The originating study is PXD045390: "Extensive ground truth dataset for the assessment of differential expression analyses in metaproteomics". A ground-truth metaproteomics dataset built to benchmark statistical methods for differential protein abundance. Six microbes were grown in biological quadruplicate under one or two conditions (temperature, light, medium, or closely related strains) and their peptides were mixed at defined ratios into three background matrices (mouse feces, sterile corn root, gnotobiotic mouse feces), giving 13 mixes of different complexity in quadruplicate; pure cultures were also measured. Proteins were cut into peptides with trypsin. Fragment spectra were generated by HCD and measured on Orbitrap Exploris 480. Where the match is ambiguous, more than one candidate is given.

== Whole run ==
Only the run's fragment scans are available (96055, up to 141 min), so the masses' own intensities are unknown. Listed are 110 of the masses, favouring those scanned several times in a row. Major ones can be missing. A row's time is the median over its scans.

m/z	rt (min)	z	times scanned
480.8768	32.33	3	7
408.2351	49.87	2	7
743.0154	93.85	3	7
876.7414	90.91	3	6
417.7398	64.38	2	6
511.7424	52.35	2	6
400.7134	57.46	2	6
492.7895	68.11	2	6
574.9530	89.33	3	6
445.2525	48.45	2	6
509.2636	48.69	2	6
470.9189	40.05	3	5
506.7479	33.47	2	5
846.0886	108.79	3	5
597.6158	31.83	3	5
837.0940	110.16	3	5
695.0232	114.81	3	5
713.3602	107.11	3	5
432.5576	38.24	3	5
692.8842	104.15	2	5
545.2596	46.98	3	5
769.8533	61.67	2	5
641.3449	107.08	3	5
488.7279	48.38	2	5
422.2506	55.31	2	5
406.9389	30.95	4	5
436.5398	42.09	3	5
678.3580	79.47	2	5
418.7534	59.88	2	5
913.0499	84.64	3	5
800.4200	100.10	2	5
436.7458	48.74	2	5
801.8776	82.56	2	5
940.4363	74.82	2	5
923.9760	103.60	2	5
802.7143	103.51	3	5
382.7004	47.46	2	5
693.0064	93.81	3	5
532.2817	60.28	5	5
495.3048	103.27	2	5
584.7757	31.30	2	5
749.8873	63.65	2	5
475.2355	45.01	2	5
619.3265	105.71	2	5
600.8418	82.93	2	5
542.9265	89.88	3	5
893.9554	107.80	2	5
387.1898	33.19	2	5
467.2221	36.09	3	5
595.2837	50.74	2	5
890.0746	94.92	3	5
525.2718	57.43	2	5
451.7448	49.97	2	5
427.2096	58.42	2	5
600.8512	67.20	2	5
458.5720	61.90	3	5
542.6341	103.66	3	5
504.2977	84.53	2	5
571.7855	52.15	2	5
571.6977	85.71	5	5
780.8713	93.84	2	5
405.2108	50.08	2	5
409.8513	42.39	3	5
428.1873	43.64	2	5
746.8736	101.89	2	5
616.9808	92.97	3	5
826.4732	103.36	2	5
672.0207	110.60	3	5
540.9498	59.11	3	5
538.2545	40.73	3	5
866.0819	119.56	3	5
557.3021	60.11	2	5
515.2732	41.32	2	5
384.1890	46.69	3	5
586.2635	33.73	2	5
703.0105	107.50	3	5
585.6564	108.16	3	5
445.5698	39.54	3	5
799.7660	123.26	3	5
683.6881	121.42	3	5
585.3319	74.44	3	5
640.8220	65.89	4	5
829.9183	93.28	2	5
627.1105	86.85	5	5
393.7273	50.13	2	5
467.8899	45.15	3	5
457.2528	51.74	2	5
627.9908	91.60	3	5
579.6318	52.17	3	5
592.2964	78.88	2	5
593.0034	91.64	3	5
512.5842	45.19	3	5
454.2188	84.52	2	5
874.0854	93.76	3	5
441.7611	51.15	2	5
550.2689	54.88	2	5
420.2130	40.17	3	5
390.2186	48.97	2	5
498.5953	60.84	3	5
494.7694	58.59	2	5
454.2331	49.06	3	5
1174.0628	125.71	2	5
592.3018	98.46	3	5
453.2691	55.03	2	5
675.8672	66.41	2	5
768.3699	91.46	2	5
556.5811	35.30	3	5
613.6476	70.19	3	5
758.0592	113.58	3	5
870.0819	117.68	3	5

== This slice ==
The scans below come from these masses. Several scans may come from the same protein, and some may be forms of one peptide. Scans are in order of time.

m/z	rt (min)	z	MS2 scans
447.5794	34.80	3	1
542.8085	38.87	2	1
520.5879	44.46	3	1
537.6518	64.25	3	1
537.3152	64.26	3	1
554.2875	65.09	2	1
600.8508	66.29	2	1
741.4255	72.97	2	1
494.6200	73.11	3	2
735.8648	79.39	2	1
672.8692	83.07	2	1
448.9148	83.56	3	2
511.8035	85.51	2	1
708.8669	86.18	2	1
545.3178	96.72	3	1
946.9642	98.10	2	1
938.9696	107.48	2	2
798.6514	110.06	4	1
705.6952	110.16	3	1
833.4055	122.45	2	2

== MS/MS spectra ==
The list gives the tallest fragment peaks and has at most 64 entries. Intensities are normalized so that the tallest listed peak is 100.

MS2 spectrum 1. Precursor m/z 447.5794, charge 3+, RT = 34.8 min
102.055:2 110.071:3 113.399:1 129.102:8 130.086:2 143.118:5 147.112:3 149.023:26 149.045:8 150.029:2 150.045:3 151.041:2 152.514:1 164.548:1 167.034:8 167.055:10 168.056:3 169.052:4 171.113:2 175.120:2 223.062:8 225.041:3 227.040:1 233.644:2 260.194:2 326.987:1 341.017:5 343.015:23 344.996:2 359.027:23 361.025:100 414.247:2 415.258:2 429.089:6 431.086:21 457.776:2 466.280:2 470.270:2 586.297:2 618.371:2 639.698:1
Fragment annotation: none made
Peptide call: no confident match

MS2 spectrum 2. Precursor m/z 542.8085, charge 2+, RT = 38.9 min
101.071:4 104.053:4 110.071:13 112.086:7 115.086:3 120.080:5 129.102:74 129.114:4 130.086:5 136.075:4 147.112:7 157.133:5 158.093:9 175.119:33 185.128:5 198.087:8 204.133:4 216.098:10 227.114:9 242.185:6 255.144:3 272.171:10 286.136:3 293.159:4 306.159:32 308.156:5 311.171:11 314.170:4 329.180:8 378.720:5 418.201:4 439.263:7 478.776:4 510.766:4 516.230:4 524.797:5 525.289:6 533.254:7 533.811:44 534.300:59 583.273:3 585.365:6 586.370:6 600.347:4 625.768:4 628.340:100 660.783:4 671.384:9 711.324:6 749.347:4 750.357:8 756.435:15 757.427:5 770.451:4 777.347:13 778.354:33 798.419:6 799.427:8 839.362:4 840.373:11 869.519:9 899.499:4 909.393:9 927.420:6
Fragment annotation: y6 628.340, parent-NH3++ 534.300, parent-H2O++ 533.811, y1 175.119, y6-NH3++ 306.159, y7 756.435, b3-H2O 311.171, b2 216.098, y1-NH3 158.093, y8 869.519, b2-H2O 198.087, b3 329.180, b4-H2O 439.263, imm(R-NH3) 112.086, internal-LK 242.185, y7++ 378.720, imm(R) 129.114, y4 418.201, y9++ 478.776, a1 101.071
Peptide call: QSLKPLGGER 0.99
Likely co-fragmented peptide: LAEVAAKEPR (2+, m/z 542.31): b2 185.128, y2 272.171, b3 314.170, y5 600.347, y6 671.384, y7 770.451, y8 899.499

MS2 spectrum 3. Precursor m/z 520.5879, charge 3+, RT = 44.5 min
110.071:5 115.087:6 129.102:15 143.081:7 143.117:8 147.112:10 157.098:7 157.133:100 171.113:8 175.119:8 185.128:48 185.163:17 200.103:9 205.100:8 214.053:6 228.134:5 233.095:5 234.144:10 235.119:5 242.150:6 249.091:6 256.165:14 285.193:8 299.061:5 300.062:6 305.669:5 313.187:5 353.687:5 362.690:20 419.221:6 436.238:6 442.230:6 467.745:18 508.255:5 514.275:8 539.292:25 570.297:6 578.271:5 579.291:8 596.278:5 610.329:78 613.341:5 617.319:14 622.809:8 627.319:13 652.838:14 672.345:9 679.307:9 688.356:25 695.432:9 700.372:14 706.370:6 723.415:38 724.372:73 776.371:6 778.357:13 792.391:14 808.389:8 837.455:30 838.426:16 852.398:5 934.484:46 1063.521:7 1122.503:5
Fragment annotation: none made
Peptide call: no peptide assigned
A peptide near this m/z would explain some peaks: RLGPDALNPGSQAHK (3+, m/z 520.95): y1 147.112, b5 539.292, y5 570.297, b6 610.329, y6 627.319, b7 723.415, y7 724.372, b8 837.455

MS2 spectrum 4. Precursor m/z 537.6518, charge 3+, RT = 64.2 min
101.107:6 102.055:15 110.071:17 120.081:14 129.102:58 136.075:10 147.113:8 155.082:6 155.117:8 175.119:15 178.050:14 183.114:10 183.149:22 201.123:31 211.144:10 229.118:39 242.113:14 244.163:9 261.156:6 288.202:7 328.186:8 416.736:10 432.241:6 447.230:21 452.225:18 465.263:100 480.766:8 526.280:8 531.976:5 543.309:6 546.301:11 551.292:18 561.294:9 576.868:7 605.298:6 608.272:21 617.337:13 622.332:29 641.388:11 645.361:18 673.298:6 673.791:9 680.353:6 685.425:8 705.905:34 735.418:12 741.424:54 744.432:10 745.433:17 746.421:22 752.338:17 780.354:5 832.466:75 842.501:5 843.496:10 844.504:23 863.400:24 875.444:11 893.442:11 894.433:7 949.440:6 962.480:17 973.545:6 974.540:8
Fragment annotation: y13++ 741.424, y12++ 705.905, imm(E) 102.055, y1 175.119, y11++ 641.388, b2-NH3 183.114, y2 288.202, y10++ 576.868, a1 101.107
Peptide call: KAEELLTAVRPNIR picked at isotope +1 0.90

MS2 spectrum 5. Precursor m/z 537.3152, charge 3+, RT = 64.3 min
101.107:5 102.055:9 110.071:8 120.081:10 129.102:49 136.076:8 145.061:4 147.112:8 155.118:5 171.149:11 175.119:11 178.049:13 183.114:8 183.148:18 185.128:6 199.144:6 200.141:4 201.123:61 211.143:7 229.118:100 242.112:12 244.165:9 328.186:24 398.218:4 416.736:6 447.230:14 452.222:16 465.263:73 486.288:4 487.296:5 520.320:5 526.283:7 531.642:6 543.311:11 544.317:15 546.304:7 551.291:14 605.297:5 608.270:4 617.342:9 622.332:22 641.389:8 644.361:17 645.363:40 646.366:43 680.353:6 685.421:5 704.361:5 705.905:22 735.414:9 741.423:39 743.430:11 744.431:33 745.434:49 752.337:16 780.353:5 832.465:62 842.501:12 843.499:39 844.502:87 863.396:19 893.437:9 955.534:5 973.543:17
Fragment annotation: y13++ 741.423, y12++ 705.905, y1 175.119, imm(E) 102.055, b2-NH3 183.114, y11++ 641.389, parent-NH3+++ 531.642, y9++ 520.320, b9 955.534, a1 101.107, b2 200.141
Peptide call: KAEELLTAVRPNIR 0.90
Likely co-fragmented peptide: VEVVTGPLEK (2+, m/z 535.81): y1 147.112, b2 229.118, b3 328.186, y4 486.288, y5 543.311, y6 644.361, y7 743.430, y8 842.501

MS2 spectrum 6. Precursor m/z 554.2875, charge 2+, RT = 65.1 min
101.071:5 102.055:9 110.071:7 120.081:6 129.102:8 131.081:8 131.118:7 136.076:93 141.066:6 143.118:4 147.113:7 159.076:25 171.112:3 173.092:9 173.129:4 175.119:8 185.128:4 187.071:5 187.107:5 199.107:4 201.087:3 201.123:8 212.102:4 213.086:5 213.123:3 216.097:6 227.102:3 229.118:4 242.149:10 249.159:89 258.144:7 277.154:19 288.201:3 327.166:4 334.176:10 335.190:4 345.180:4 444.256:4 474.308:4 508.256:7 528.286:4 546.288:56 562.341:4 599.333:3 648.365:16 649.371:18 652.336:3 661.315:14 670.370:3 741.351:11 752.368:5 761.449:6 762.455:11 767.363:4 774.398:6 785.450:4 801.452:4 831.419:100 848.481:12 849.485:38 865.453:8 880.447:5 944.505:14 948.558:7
Fragment annotation: y8 831.419, imm(Y) 136.076, a2 249.159, y5 546.288, b2 277.154, y6 661.315, y9 944.505, b3 334.176, y1-H2O 129.102, internal-LD-CO 201.123, y1 147.113, y7 774.398, internal-DP 213.086, y3 335.190, internal-LG-CO 143.118, internal-LD 229.118, internal-PN 212.102, internal-LG 171.112
Peptide call: YLGLDPNSTK 0.99

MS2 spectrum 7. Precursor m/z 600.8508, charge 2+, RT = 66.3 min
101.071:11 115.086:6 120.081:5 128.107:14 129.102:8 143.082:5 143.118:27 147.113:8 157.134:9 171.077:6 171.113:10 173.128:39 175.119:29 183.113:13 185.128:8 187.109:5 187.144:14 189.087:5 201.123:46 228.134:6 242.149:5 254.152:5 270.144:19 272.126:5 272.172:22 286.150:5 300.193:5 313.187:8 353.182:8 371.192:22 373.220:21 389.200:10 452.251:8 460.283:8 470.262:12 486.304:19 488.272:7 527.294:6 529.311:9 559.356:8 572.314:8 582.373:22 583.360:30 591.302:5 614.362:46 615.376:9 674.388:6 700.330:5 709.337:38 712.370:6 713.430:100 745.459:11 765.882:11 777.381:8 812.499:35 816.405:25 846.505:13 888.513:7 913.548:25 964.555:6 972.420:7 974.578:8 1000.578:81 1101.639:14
Fragment annotation: y6 713.430, y9 1000.578, y5 614.362, b2 201.123, a2 173.128, y7 812.499, y1 175.119, y8 913.548, b4-H2O 371.192, y2 272.172, y3 373.220, b3-H2O 270.144, y4 486.304, b2-H2O 183.113, b5-H2O 470.262, imm(Q) 101.071, b4 389.200, b5 488.272, internal-VQ 228.134, internal-TS-H2O 171.077, internal-TS 189.087, internal-QL 242.149, internal-TVV 300.193
Peptide call: VTSTVVQLTPR 0.99

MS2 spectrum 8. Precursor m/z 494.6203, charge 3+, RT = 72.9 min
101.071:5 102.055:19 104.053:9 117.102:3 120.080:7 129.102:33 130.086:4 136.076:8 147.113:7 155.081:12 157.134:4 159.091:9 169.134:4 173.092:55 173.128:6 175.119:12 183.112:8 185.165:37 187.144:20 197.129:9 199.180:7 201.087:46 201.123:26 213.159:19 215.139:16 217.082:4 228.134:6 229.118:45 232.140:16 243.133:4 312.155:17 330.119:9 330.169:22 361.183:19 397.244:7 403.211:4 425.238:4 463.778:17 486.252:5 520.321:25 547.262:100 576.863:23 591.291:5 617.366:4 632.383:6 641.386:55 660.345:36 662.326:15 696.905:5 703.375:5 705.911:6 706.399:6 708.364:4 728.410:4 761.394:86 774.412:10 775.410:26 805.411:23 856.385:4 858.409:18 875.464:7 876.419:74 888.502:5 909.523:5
Against scan 5, the neutral mass is about 128.08 Da lighter. The peaks in common include scan 5's y1, y9++, y11++ and y12++.
Fragment annotation: a2 173.092, y11++ 641.386, b2 201.087, y9++ 520.321, y10++ 576.863, imm(E) 102.055, y8++ 463.778, y1 175.119, y11-H2O++ 632.383, y12++ 705.911, y12-H2O++ 696.905, y8-NH3 909.523
Peptide call: AEELLTAVRPNIR 0.99
Likely co-fragmented peptide: IDTLWEGR (2+, m/z 495.26): b2 229.118, y2 232.140, y3 361.183, y4 547.262, y5 660.345, y6 761.394, y7 876.419

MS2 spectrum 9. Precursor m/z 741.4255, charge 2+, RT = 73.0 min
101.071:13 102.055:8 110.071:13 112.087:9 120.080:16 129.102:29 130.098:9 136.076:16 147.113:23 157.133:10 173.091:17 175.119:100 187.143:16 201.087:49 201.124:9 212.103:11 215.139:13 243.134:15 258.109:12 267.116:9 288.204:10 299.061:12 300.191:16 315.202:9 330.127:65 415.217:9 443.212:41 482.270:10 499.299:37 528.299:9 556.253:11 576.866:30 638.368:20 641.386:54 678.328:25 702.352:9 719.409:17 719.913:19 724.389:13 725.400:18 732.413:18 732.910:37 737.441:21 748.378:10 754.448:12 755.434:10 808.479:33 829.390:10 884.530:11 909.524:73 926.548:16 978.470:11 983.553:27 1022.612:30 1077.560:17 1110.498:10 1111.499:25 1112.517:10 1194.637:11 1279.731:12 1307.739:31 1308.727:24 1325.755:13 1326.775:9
Same neutral mass as scan 8, in a different charge state and at about the same time. The peaks in common include scan 8's b2, y1, y10++ and y11++.
Fragment annotation: y1 175.119, y8-NH3 909.524, b3 330.127, y11++ 641.386, b2 201.087, b4 443.212, y4 499.299, parent-NH3++ 732.910, y7-NH3 808.479, b12 1307.739, y10++ 576.866, y9-NH3 1022.612, b9 983.553, y6-NH3 737.441, y5-NH3 638.368, parent-H2O++ 732.413, a2 173.091, y8 926.548, internal-LT-CO 187.143, internal-EL 243.134, internal-LT 215.139, a12 1279.731, internal-PN 212.103, b11 1194.637, y4-NH3 482.270, y2 288.204, imm(R-NH3) 112.087, a4 415.217, imm(E) 102.055
Peptide call: AEELLTAVRPNIR 0.99

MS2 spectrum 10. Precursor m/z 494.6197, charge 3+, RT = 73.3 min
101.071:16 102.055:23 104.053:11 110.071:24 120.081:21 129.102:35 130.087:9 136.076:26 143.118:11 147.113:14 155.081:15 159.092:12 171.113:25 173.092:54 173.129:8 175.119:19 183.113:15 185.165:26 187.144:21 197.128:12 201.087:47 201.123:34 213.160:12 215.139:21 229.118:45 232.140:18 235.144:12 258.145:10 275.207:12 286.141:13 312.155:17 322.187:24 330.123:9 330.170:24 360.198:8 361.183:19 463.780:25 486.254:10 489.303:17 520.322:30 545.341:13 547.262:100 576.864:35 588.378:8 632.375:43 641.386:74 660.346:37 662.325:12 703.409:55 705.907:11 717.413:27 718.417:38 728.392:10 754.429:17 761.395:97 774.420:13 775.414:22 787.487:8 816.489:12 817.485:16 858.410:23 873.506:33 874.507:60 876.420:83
Same neutral mass as scan 9, in a different charge state and at about the same time. The peaks in common include that scan's b2, y1, y10++ and y11++.
Fragment annotation: y11++ 641.386, a2 173.092, b2 201.087, y11-H2O++ 632.375, y10++ 576.864, y9++ 520.322, y8++ 463.780, imm(E) 102.055, y1 175.119, y12++ 705.907
Peptide call: AEELLTAVRPNIR 0.99
Likely co-fragmented peptide: IDTLWEGR (2+, m/z 495.25): b2 229.118, y2 232.140, y3 361.183, y4 547.262, y5 660.346, y6 761.395, y7 876.420

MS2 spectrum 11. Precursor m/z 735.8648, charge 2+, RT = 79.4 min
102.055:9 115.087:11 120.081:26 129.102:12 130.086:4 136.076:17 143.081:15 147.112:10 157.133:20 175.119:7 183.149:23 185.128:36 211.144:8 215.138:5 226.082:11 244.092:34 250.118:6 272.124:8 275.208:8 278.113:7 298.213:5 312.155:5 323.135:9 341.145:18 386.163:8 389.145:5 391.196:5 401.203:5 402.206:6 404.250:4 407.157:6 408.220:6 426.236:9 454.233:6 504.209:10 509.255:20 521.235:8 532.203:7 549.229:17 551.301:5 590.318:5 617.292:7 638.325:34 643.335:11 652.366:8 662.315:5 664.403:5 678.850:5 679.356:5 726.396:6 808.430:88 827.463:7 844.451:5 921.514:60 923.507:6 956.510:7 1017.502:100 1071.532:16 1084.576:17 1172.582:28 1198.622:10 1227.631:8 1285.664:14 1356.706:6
Fragment annotation: y9 1017.502, b2 244.092, y9++ 509.255, b3 341.145, y1-H2O 129.102, b2-H2O 226.082, y1 147.112, a1 102.055, b3-H2O 323.135, a4 426.236, y11 1227.631, b4 454.233, y5 590.318, y1-NH3 130.086
Peptide call: ENPIPC[Carbamidomethyl]AVSNLEK 0.90
Likely co-fragmented peptide: IALTDEYFIEKK (2+, m/z 735.40): b2 185.128, y2 275.208, b3 298.213, y3 404.250, y5 664.403, y6 827.463, y7 956.510, y8 1071.532, y9 1172.582, y10 1285.664, y11 1356.706

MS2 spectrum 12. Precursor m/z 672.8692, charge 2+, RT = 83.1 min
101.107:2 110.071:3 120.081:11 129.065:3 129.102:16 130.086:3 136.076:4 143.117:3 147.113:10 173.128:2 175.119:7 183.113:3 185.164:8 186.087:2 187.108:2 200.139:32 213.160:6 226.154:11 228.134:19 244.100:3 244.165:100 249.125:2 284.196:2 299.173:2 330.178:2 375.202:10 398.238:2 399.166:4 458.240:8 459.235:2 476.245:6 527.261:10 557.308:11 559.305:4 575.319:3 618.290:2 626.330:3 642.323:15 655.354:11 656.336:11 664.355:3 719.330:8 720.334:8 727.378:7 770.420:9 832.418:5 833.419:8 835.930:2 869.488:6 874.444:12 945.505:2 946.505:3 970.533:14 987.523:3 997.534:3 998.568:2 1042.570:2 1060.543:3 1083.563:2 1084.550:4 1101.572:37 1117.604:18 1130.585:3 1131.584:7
Fragment annotation: y2 244.165, b9 1101.572, a2 200.139, b2 228.134, y9 1117.604, y1-H2O 129.102, y5 642.323, y8 970.533, y2-H2O 226.154, b5-H2O 557.308, imm(F) 120.081, y1 147.113, b3 375.202, y4-H2O 527.261, y6 770.420, b4-H2O 458.240, y7 869.488, b4 476.245, y9++ 559.305, internal-PWD 399.166, b9-NH3 1084.550, parent-NH3++ 664.355, y1-NH3 130.086, b5 575.319, b9-H2O 1083.563, internal-FT 249.125, imm(K) 101.107
Peptide call: NLFTVKPWDPK 0.99
Likely co-fragmented peptide: LVANLITEAGADR (2+, m/z 671.87): y1 175.119, b2 213.160, b3 284.196, b4 398.238, y7 719.330, y8 832.418, y9 945.505, y11 1130.585

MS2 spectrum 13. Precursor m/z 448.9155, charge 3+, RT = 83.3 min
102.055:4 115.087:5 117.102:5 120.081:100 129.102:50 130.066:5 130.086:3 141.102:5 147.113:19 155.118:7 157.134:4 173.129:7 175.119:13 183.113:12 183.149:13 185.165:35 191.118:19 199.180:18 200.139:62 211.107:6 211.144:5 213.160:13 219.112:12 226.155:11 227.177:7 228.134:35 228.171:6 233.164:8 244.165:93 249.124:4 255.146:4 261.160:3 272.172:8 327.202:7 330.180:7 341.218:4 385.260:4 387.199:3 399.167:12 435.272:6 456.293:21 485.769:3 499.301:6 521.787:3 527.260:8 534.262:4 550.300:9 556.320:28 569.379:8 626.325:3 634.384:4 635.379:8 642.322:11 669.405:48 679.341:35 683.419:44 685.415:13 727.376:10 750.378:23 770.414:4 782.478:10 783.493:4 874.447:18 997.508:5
The same neutral mass as scan 12, at another charge and at about the same time. Shared peaks include scan 12's b2, y1, y2, y5 and y6.
Fragment annotation: imm(F) 120.081, y2 244.165, a2 200.139, y1-H2O 129.102, b2 228.134, y1 147.113, internal-PWD 399.167, y2-H2O 226.155, y5 642.322, y9-H2O++ 550.300, y4-H2O 527.260, b2-NH3 211.107, y6 770.414, y8++ 485.769, y1-NH3 130.086
Peptide call: NLFTVKPWDPK 0.99

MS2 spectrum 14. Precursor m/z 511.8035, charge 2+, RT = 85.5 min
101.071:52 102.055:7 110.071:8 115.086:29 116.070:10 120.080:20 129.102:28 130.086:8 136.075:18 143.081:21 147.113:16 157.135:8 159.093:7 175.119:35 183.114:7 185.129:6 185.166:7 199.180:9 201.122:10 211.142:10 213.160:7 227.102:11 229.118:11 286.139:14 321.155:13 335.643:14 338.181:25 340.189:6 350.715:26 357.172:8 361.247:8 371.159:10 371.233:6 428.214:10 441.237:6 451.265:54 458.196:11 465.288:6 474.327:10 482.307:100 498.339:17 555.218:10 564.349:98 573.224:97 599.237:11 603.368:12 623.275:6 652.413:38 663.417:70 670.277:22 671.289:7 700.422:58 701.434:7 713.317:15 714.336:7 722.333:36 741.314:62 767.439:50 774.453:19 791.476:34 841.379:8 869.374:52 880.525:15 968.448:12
Fragment annotation: y4 482.307, y7 767.439, y6 652.413, y1 175.119, a2 115.086, b2 143.081, y8 880.525, internal-LDG 286.139, b5 428.214
Peptide call: AALDGLPPLR 0.99
Likely co-fragmented peptide: DDRADPAQVLLYR (3+, m/z 511.27): y2 338.181, y3 451.265, b4 458.196, y4 564.349, b5 573.224, y5 663.417, b6 670.277, b7 741.314, y6 791.476, b8 869.374, b9 968.448

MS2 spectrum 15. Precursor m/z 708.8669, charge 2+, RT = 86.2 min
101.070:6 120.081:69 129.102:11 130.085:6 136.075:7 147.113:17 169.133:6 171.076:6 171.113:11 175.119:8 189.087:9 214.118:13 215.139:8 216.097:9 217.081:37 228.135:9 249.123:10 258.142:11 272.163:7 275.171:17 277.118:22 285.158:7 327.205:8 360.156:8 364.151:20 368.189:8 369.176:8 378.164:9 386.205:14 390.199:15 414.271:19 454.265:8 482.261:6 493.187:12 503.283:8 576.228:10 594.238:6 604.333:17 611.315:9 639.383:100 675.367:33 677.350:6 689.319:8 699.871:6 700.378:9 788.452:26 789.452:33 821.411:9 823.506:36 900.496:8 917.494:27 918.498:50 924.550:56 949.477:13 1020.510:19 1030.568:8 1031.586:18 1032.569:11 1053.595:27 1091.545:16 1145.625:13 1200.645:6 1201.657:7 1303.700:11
Fragment annotation: y6 639.383, imm(F) 120.081, y9 924.550, b2 217.081, y8 823.506, y10 1053.595, internal-FE 277.118, b3 364.151, y4 414.271, y1 147.113, b4 493.187, y1-H2O 129.102, b5-H2O 576.228, internal-FE-CO 249.123, parent-H2O++ M+1 700.378, internal-FET 378.164, a2 189.087, b6-H2O 689.319, y9-NH3++ 454.265, internal-TL 215.139, internal-FET-H2O 360.156, b5 594.238, imm(Q) 101.070, y1-NH3 130.085, parent-H2O++ 699.871
Peptide call: TDFETLAPQGPIK 0.90
Likely co-fragmented peptide: LGTNLEIATLDQK (2+, m/z 708.39): b2 171.113, y2 275.171, b4 386.205, y3 390.199, y4 503.283, y5 604.333, y6 675.367, y7 788.452, y8 917.494

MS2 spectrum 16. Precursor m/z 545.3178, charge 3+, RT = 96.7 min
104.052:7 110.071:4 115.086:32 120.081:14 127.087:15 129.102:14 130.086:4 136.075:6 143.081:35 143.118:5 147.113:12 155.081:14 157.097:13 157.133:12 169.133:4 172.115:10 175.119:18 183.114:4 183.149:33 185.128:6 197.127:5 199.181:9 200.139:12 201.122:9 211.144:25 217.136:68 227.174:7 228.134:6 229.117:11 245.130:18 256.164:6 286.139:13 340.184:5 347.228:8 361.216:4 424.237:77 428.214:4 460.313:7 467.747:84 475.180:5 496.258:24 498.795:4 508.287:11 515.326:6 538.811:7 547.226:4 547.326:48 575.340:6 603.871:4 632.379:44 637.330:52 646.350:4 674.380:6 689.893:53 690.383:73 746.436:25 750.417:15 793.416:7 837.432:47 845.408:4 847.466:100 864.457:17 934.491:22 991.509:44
Compared with scan 14, the neutral mass is about 611.34 Da heavier. Recurring here: that scan's b2, b5 and y1.
Fragment annotation: y12++ 689.893, y9++ 547.326, y11++ 632.379, b2 143.081, a2 115.086, y13++ 746.436, y1 175.119, internal-LDG 286.139, y9-NH3++ 538.811, b3 256.164, y4 515.326, b5 428.214, y8++ 498.795, y10++ 603.871
Peptide call: AALDGLPPLRDVIQR 0.99
Likely co-fragmented peptide: VGPFDDISLK (2+, m/z 545.79): y1 147.113, b2 157.097, y3 347.228, y4 460.313, y5 575.340, y7 837.432, y8 934.491, y9 991.509

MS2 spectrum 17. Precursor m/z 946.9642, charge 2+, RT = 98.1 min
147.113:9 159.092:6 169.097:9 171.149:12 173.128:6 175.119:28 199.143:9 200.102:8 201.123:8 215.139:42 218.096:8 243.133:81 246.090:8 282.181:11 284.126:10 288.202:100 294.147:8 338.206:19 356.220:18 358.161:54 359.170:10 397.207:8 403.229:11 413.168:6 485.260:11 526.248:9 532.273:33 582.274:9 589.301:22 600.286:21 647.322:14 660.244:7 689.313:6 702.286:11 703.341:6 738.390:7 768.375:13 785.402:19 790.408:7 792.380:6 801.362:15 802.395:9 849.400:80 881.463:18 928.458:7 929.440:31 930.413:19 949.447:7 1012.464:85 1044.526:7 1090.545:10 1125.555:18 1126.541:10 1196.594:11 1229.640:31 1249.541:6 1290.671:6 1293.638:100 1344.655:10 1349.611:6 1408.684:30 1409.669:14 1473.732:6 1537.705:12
Fragment annotation: y11 1293.638, y8 1012.464, b2 243.133, y7 849.400, internal-LED 358.161, a2 215.139, y11-CH4SO 1229.640, b5 600.286, b3-H2O 338.206, y7-CH4SO 785.402, y9 1125.555, b8 881.463, b3 356.220, y11++ 647.322, b7 768.375, y13 1537.705, y10 1196.594, internal-PAI 282.181, b4 485.260, internal-DPA 284.126, b5-H2O 582.274, y1 147.113, internal-PA 169.097, internal-DPAI 397.207, y2 294.147, b9 1044.526, internal-EDPA 413.168
Peptide call: EILEDPAIYPTEEVM[Oxidation]K 0.99

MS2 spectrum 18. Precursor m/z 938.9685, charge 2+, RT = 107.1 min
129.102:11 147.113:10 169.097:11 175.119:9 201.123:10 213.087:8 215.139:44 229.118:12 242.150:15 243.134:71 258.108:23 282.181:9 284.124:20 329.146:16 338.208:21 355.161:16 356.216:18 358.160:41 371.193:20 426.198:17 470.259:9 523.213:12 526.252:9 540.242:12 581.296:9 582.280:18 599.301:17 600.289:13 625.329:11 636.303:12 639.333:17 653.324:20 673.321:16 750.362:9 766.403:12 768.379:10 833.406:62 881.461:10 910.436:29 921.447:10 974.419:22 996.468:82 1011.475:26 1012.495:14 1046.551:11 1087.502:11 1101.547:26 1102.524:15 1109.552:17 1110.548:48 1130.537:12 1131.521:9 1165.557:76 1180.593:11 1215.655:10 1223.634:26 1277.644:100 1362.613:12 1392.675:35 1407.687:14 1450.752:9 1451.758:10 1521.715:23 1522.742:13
Relative to scan 17, the neutral mass is about 15.99 Da lighter. Shared peaks include scan 17's b2, b3, b5, b7, b8 and y1. Shifted by that mass: scan 17's y7 to 833.406, y8 to 996.468, y9 to 1109.552, y10 to 1180.593, y11 to 1277.644.
Fragment annotation: y11 1277.644, y8 996.468, b2 243.134, y7 833.406, a2 215.139, internal-LED 358.160, y12 1392.675, y13 1521.715, b3-H2O 338.208, internal-DPA 284.124, b3 356.216, b5-H2O 582.280, y9 1109.552, y11++ 639.333, b5 600.289, internal-EV 229.118, y1-H2O 129.102, y10 1180.593, internal-PA 169.097, internal-EV-CO 201.123, b7 768.379, b8 881.461, y1 147.113, internal-PAI 282.181, b7-H2O 750.362, internal-DP 213.087
Peptide call: EILEDPAIYPTEEVMK 0.99

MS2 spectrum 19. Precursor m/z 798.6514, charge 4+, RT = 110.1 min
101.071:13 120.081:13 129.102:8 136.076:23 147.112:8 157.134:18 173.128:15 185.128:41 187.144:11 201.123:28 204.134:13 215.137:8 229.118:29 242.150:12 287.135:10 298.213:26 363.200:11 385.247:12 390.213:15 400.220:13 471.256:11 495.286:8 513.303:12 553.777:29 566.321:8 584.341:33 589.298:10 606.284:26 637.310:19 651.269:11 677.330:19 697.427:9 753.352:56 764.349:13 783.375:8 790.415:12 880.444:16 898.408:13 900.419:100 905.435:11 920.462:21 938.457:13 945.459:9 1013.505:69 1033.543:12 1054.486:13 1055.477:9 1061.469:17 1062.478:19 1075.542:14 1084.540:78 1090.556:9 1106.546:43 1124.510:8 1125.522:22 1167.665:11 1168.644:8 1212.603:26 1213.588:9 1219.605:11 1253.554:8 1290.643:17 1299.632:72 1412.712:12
Fragment annotation: none made
Peptide call: unassigned
A peptide near this m/z would explain some peaks: ALISQALFFNESTR (2+, m/z 798.92): b2 185.128, b3 298.213, y3 363.200, b4 385.247, b5 513.303, b6 584.341, y5 606.284, b7 697.427, y6 753.352, y7 900.419, y8 1013.505, y9 1084.540, y10 1212.603, y11 1299.632, y12 1412.712

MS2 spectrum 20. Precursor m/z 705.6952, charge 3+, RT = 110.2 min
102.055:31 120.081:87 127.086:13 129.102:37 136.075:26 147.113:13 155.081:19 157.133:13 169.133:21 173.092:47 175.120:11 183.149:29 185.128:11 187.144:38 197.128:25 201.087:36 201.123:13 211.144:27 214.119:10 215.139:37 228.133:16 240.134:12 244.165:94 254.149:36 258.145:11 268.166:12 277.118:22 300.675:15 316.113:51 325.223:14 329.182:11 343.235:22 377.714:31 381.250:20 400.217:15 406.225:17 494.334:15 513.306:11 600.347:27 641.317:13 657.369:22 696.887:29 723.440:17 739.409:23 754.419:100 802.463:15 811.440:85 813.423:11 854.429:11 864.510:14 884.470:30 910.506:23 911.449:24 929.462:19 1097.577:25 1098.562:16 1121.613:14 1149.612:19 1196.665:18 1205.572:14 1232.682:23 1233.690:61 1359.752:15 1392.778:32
Fragment annotation: y8 754.419, imm(F) 120.081, y9 811.440, internal-DEA 316.113, b2 173.092, internal-VGP 254.149, y8++ 377.714, imm(E) 102.055, y6 600.347, b10-H2O 911.449, y10 910.506, y7 657.369, b2-H2O 155.081, b10 929.462, y9++ 406.225, internal-GGL 228.133, y6++ 300.675, b12 1205.572, y7++ 329.182, y1 175.120
Peptide call: TAGALDEATVFEVGPGPGGLTR 0.85; or another sequence or form 0.15

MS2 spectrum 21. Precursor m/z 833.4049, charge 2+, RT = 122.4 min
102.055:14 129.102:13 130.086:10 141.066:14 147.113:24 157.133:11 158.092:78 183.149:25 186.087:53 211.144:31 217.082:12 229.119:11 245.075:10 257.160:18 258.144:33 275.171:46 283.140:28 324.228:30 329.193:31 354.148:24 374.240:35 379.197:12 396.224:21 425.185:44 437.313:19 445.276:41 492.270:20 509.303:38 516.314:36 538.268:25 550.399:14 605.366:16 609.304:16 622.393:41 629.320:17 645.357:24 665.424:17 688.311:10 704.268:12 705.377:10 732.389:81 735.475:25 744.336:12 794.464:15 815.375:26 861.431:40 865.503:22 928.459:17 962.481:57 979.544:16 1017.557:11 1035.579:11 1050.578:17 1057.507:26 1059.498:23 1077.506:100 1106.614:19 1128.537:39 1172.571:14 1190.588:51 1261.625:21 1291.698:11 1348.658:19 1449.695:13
Fragment annotation: y1-NH3 158.092, b4 425.185, y10 1128.537, y3 329.193, y7 815.375, y9 1057.507, b5 538.268, b3 354.148, y5 629.320, y8 928.459, b6 609.304, imm(E) 102.055, y6 744.336
Peptide call: C[Pyro-carbamidomethyl]LPALAEIADHYPGR 0.65; or another sequence or form 0.35

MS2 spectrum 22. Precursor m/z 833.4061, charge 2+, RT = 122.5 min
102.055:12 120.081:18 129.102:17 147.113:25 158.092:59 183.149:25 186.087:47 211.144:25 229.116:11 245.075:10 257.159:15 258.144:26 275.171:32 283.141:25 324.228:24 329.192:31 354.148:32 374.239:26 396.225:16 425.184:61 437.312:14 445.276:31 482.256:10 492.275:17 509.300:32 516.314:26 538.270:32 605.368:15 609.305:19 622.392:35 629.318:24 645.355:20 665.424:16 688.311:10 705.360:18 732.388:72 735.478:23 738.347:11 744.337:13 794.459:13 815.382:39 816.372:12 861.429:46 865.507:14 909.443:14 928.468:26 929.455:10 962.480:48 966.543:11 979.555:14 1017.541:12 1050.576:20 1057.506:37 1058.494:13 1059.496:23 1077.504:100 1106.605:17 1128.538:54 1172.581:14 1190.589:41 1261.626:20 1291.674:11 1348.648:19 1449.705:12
Fragment annotation: b4 425.184, y1-NH3 158.092, y10 1128.538, y7 815.382, y9 1057.506, b3 354.148, b5 538.270, y3 329.192, y8 928.468, y5 629.318, b6 609.305, y13++ 705.360, y6 744.337, imm(E) 102.055, b7 738.347
Peptide call: C[Pyro-carbamidomethyl]LPALAEIADHYPGR 0.75; or another sequence or form 0.25

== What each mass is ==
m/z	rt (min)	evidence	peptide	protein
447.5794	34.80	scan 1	unknown	-
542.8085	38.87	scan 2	QSLKPLGGER	rsmA
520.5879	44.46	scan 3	unknown	-
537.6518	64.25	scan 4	KAEELLTAVRPNIR picked at isotope +1	Putrescine-binding periplasmic protein (Q1ML96)
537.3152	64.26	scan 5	KAEELLTAVRPNIR	Putrescine-binding periplasmic protein (Q1ML96)
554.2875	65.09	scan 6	YLGLDPNSTK	Putrescine-binding periplasmic protein (Q1ML96)
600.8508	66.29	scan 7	VTSTVVQLTPR	rsmA
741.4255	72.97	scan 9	AEELLTAVRPNIR	Putrescine-binding periplasmic protein (Q1ML96)
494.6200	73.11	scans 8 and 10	AEELLTAVRPNIR	Putrescine-binding periplasmic protein (Q1ML96)
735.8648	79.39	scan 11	ENPIPC[Carbamidomethyl]AVSNLEK	rsmA
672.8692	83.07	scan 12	NLFTVKPWDPK	Putrescine-binding periplasmic protein (Q1ML96)
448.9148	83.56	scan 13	NLFTVKPWDPK	Putrescine-binding periplasmic protein (Q1ML96)
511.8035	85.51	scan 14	AALDGLPPLR	rsmA
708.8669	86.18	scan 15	TDFETLAPQGPIK	rsmA
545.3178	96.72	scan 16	AALDGLPPLRDVIQR	rsmA
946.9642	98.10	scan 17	EILEDPAIYPTEEVM[Oxidation]K	Putrescine-binding periplasmic protein (Q1ML96)
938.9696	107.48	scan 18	EILEDPAIYPTEEVMK	Putrescine-binding periplasmic protein (Q1ML96)
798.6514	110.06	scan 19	unknown	-
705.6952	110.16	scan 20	TAGALDEATVFEVGPGPGGLTR	-
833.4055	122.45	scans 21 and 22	C[Pyro-carbamidomethyl]LPALAEIADHYPGR (uncertain)	rsmA, if the peptide is right

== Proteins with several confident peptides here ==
- Scans 2, 7, 11, 14, 15 and 16: 6 peptides of Ribosomal RNA small subunit methyltransferase A (rsmA, Q1MJ01, Rhizobium johnstonii). These scans cover residues 2-16, 107-119, 200-223 and 238-247 of its 275 residues. Scans 21 and 22 may belong here too.
- Scans 4, 5, 6, 8, 9, 10, 12, 13, 17 and 18: 5 peptides of Putrescine-binding periplasmic protein (RL0763, Q1ML96, Rhizobium johnstonii). These scans cover residues 189-198, 204-217 and 323-349 of its 365 residues.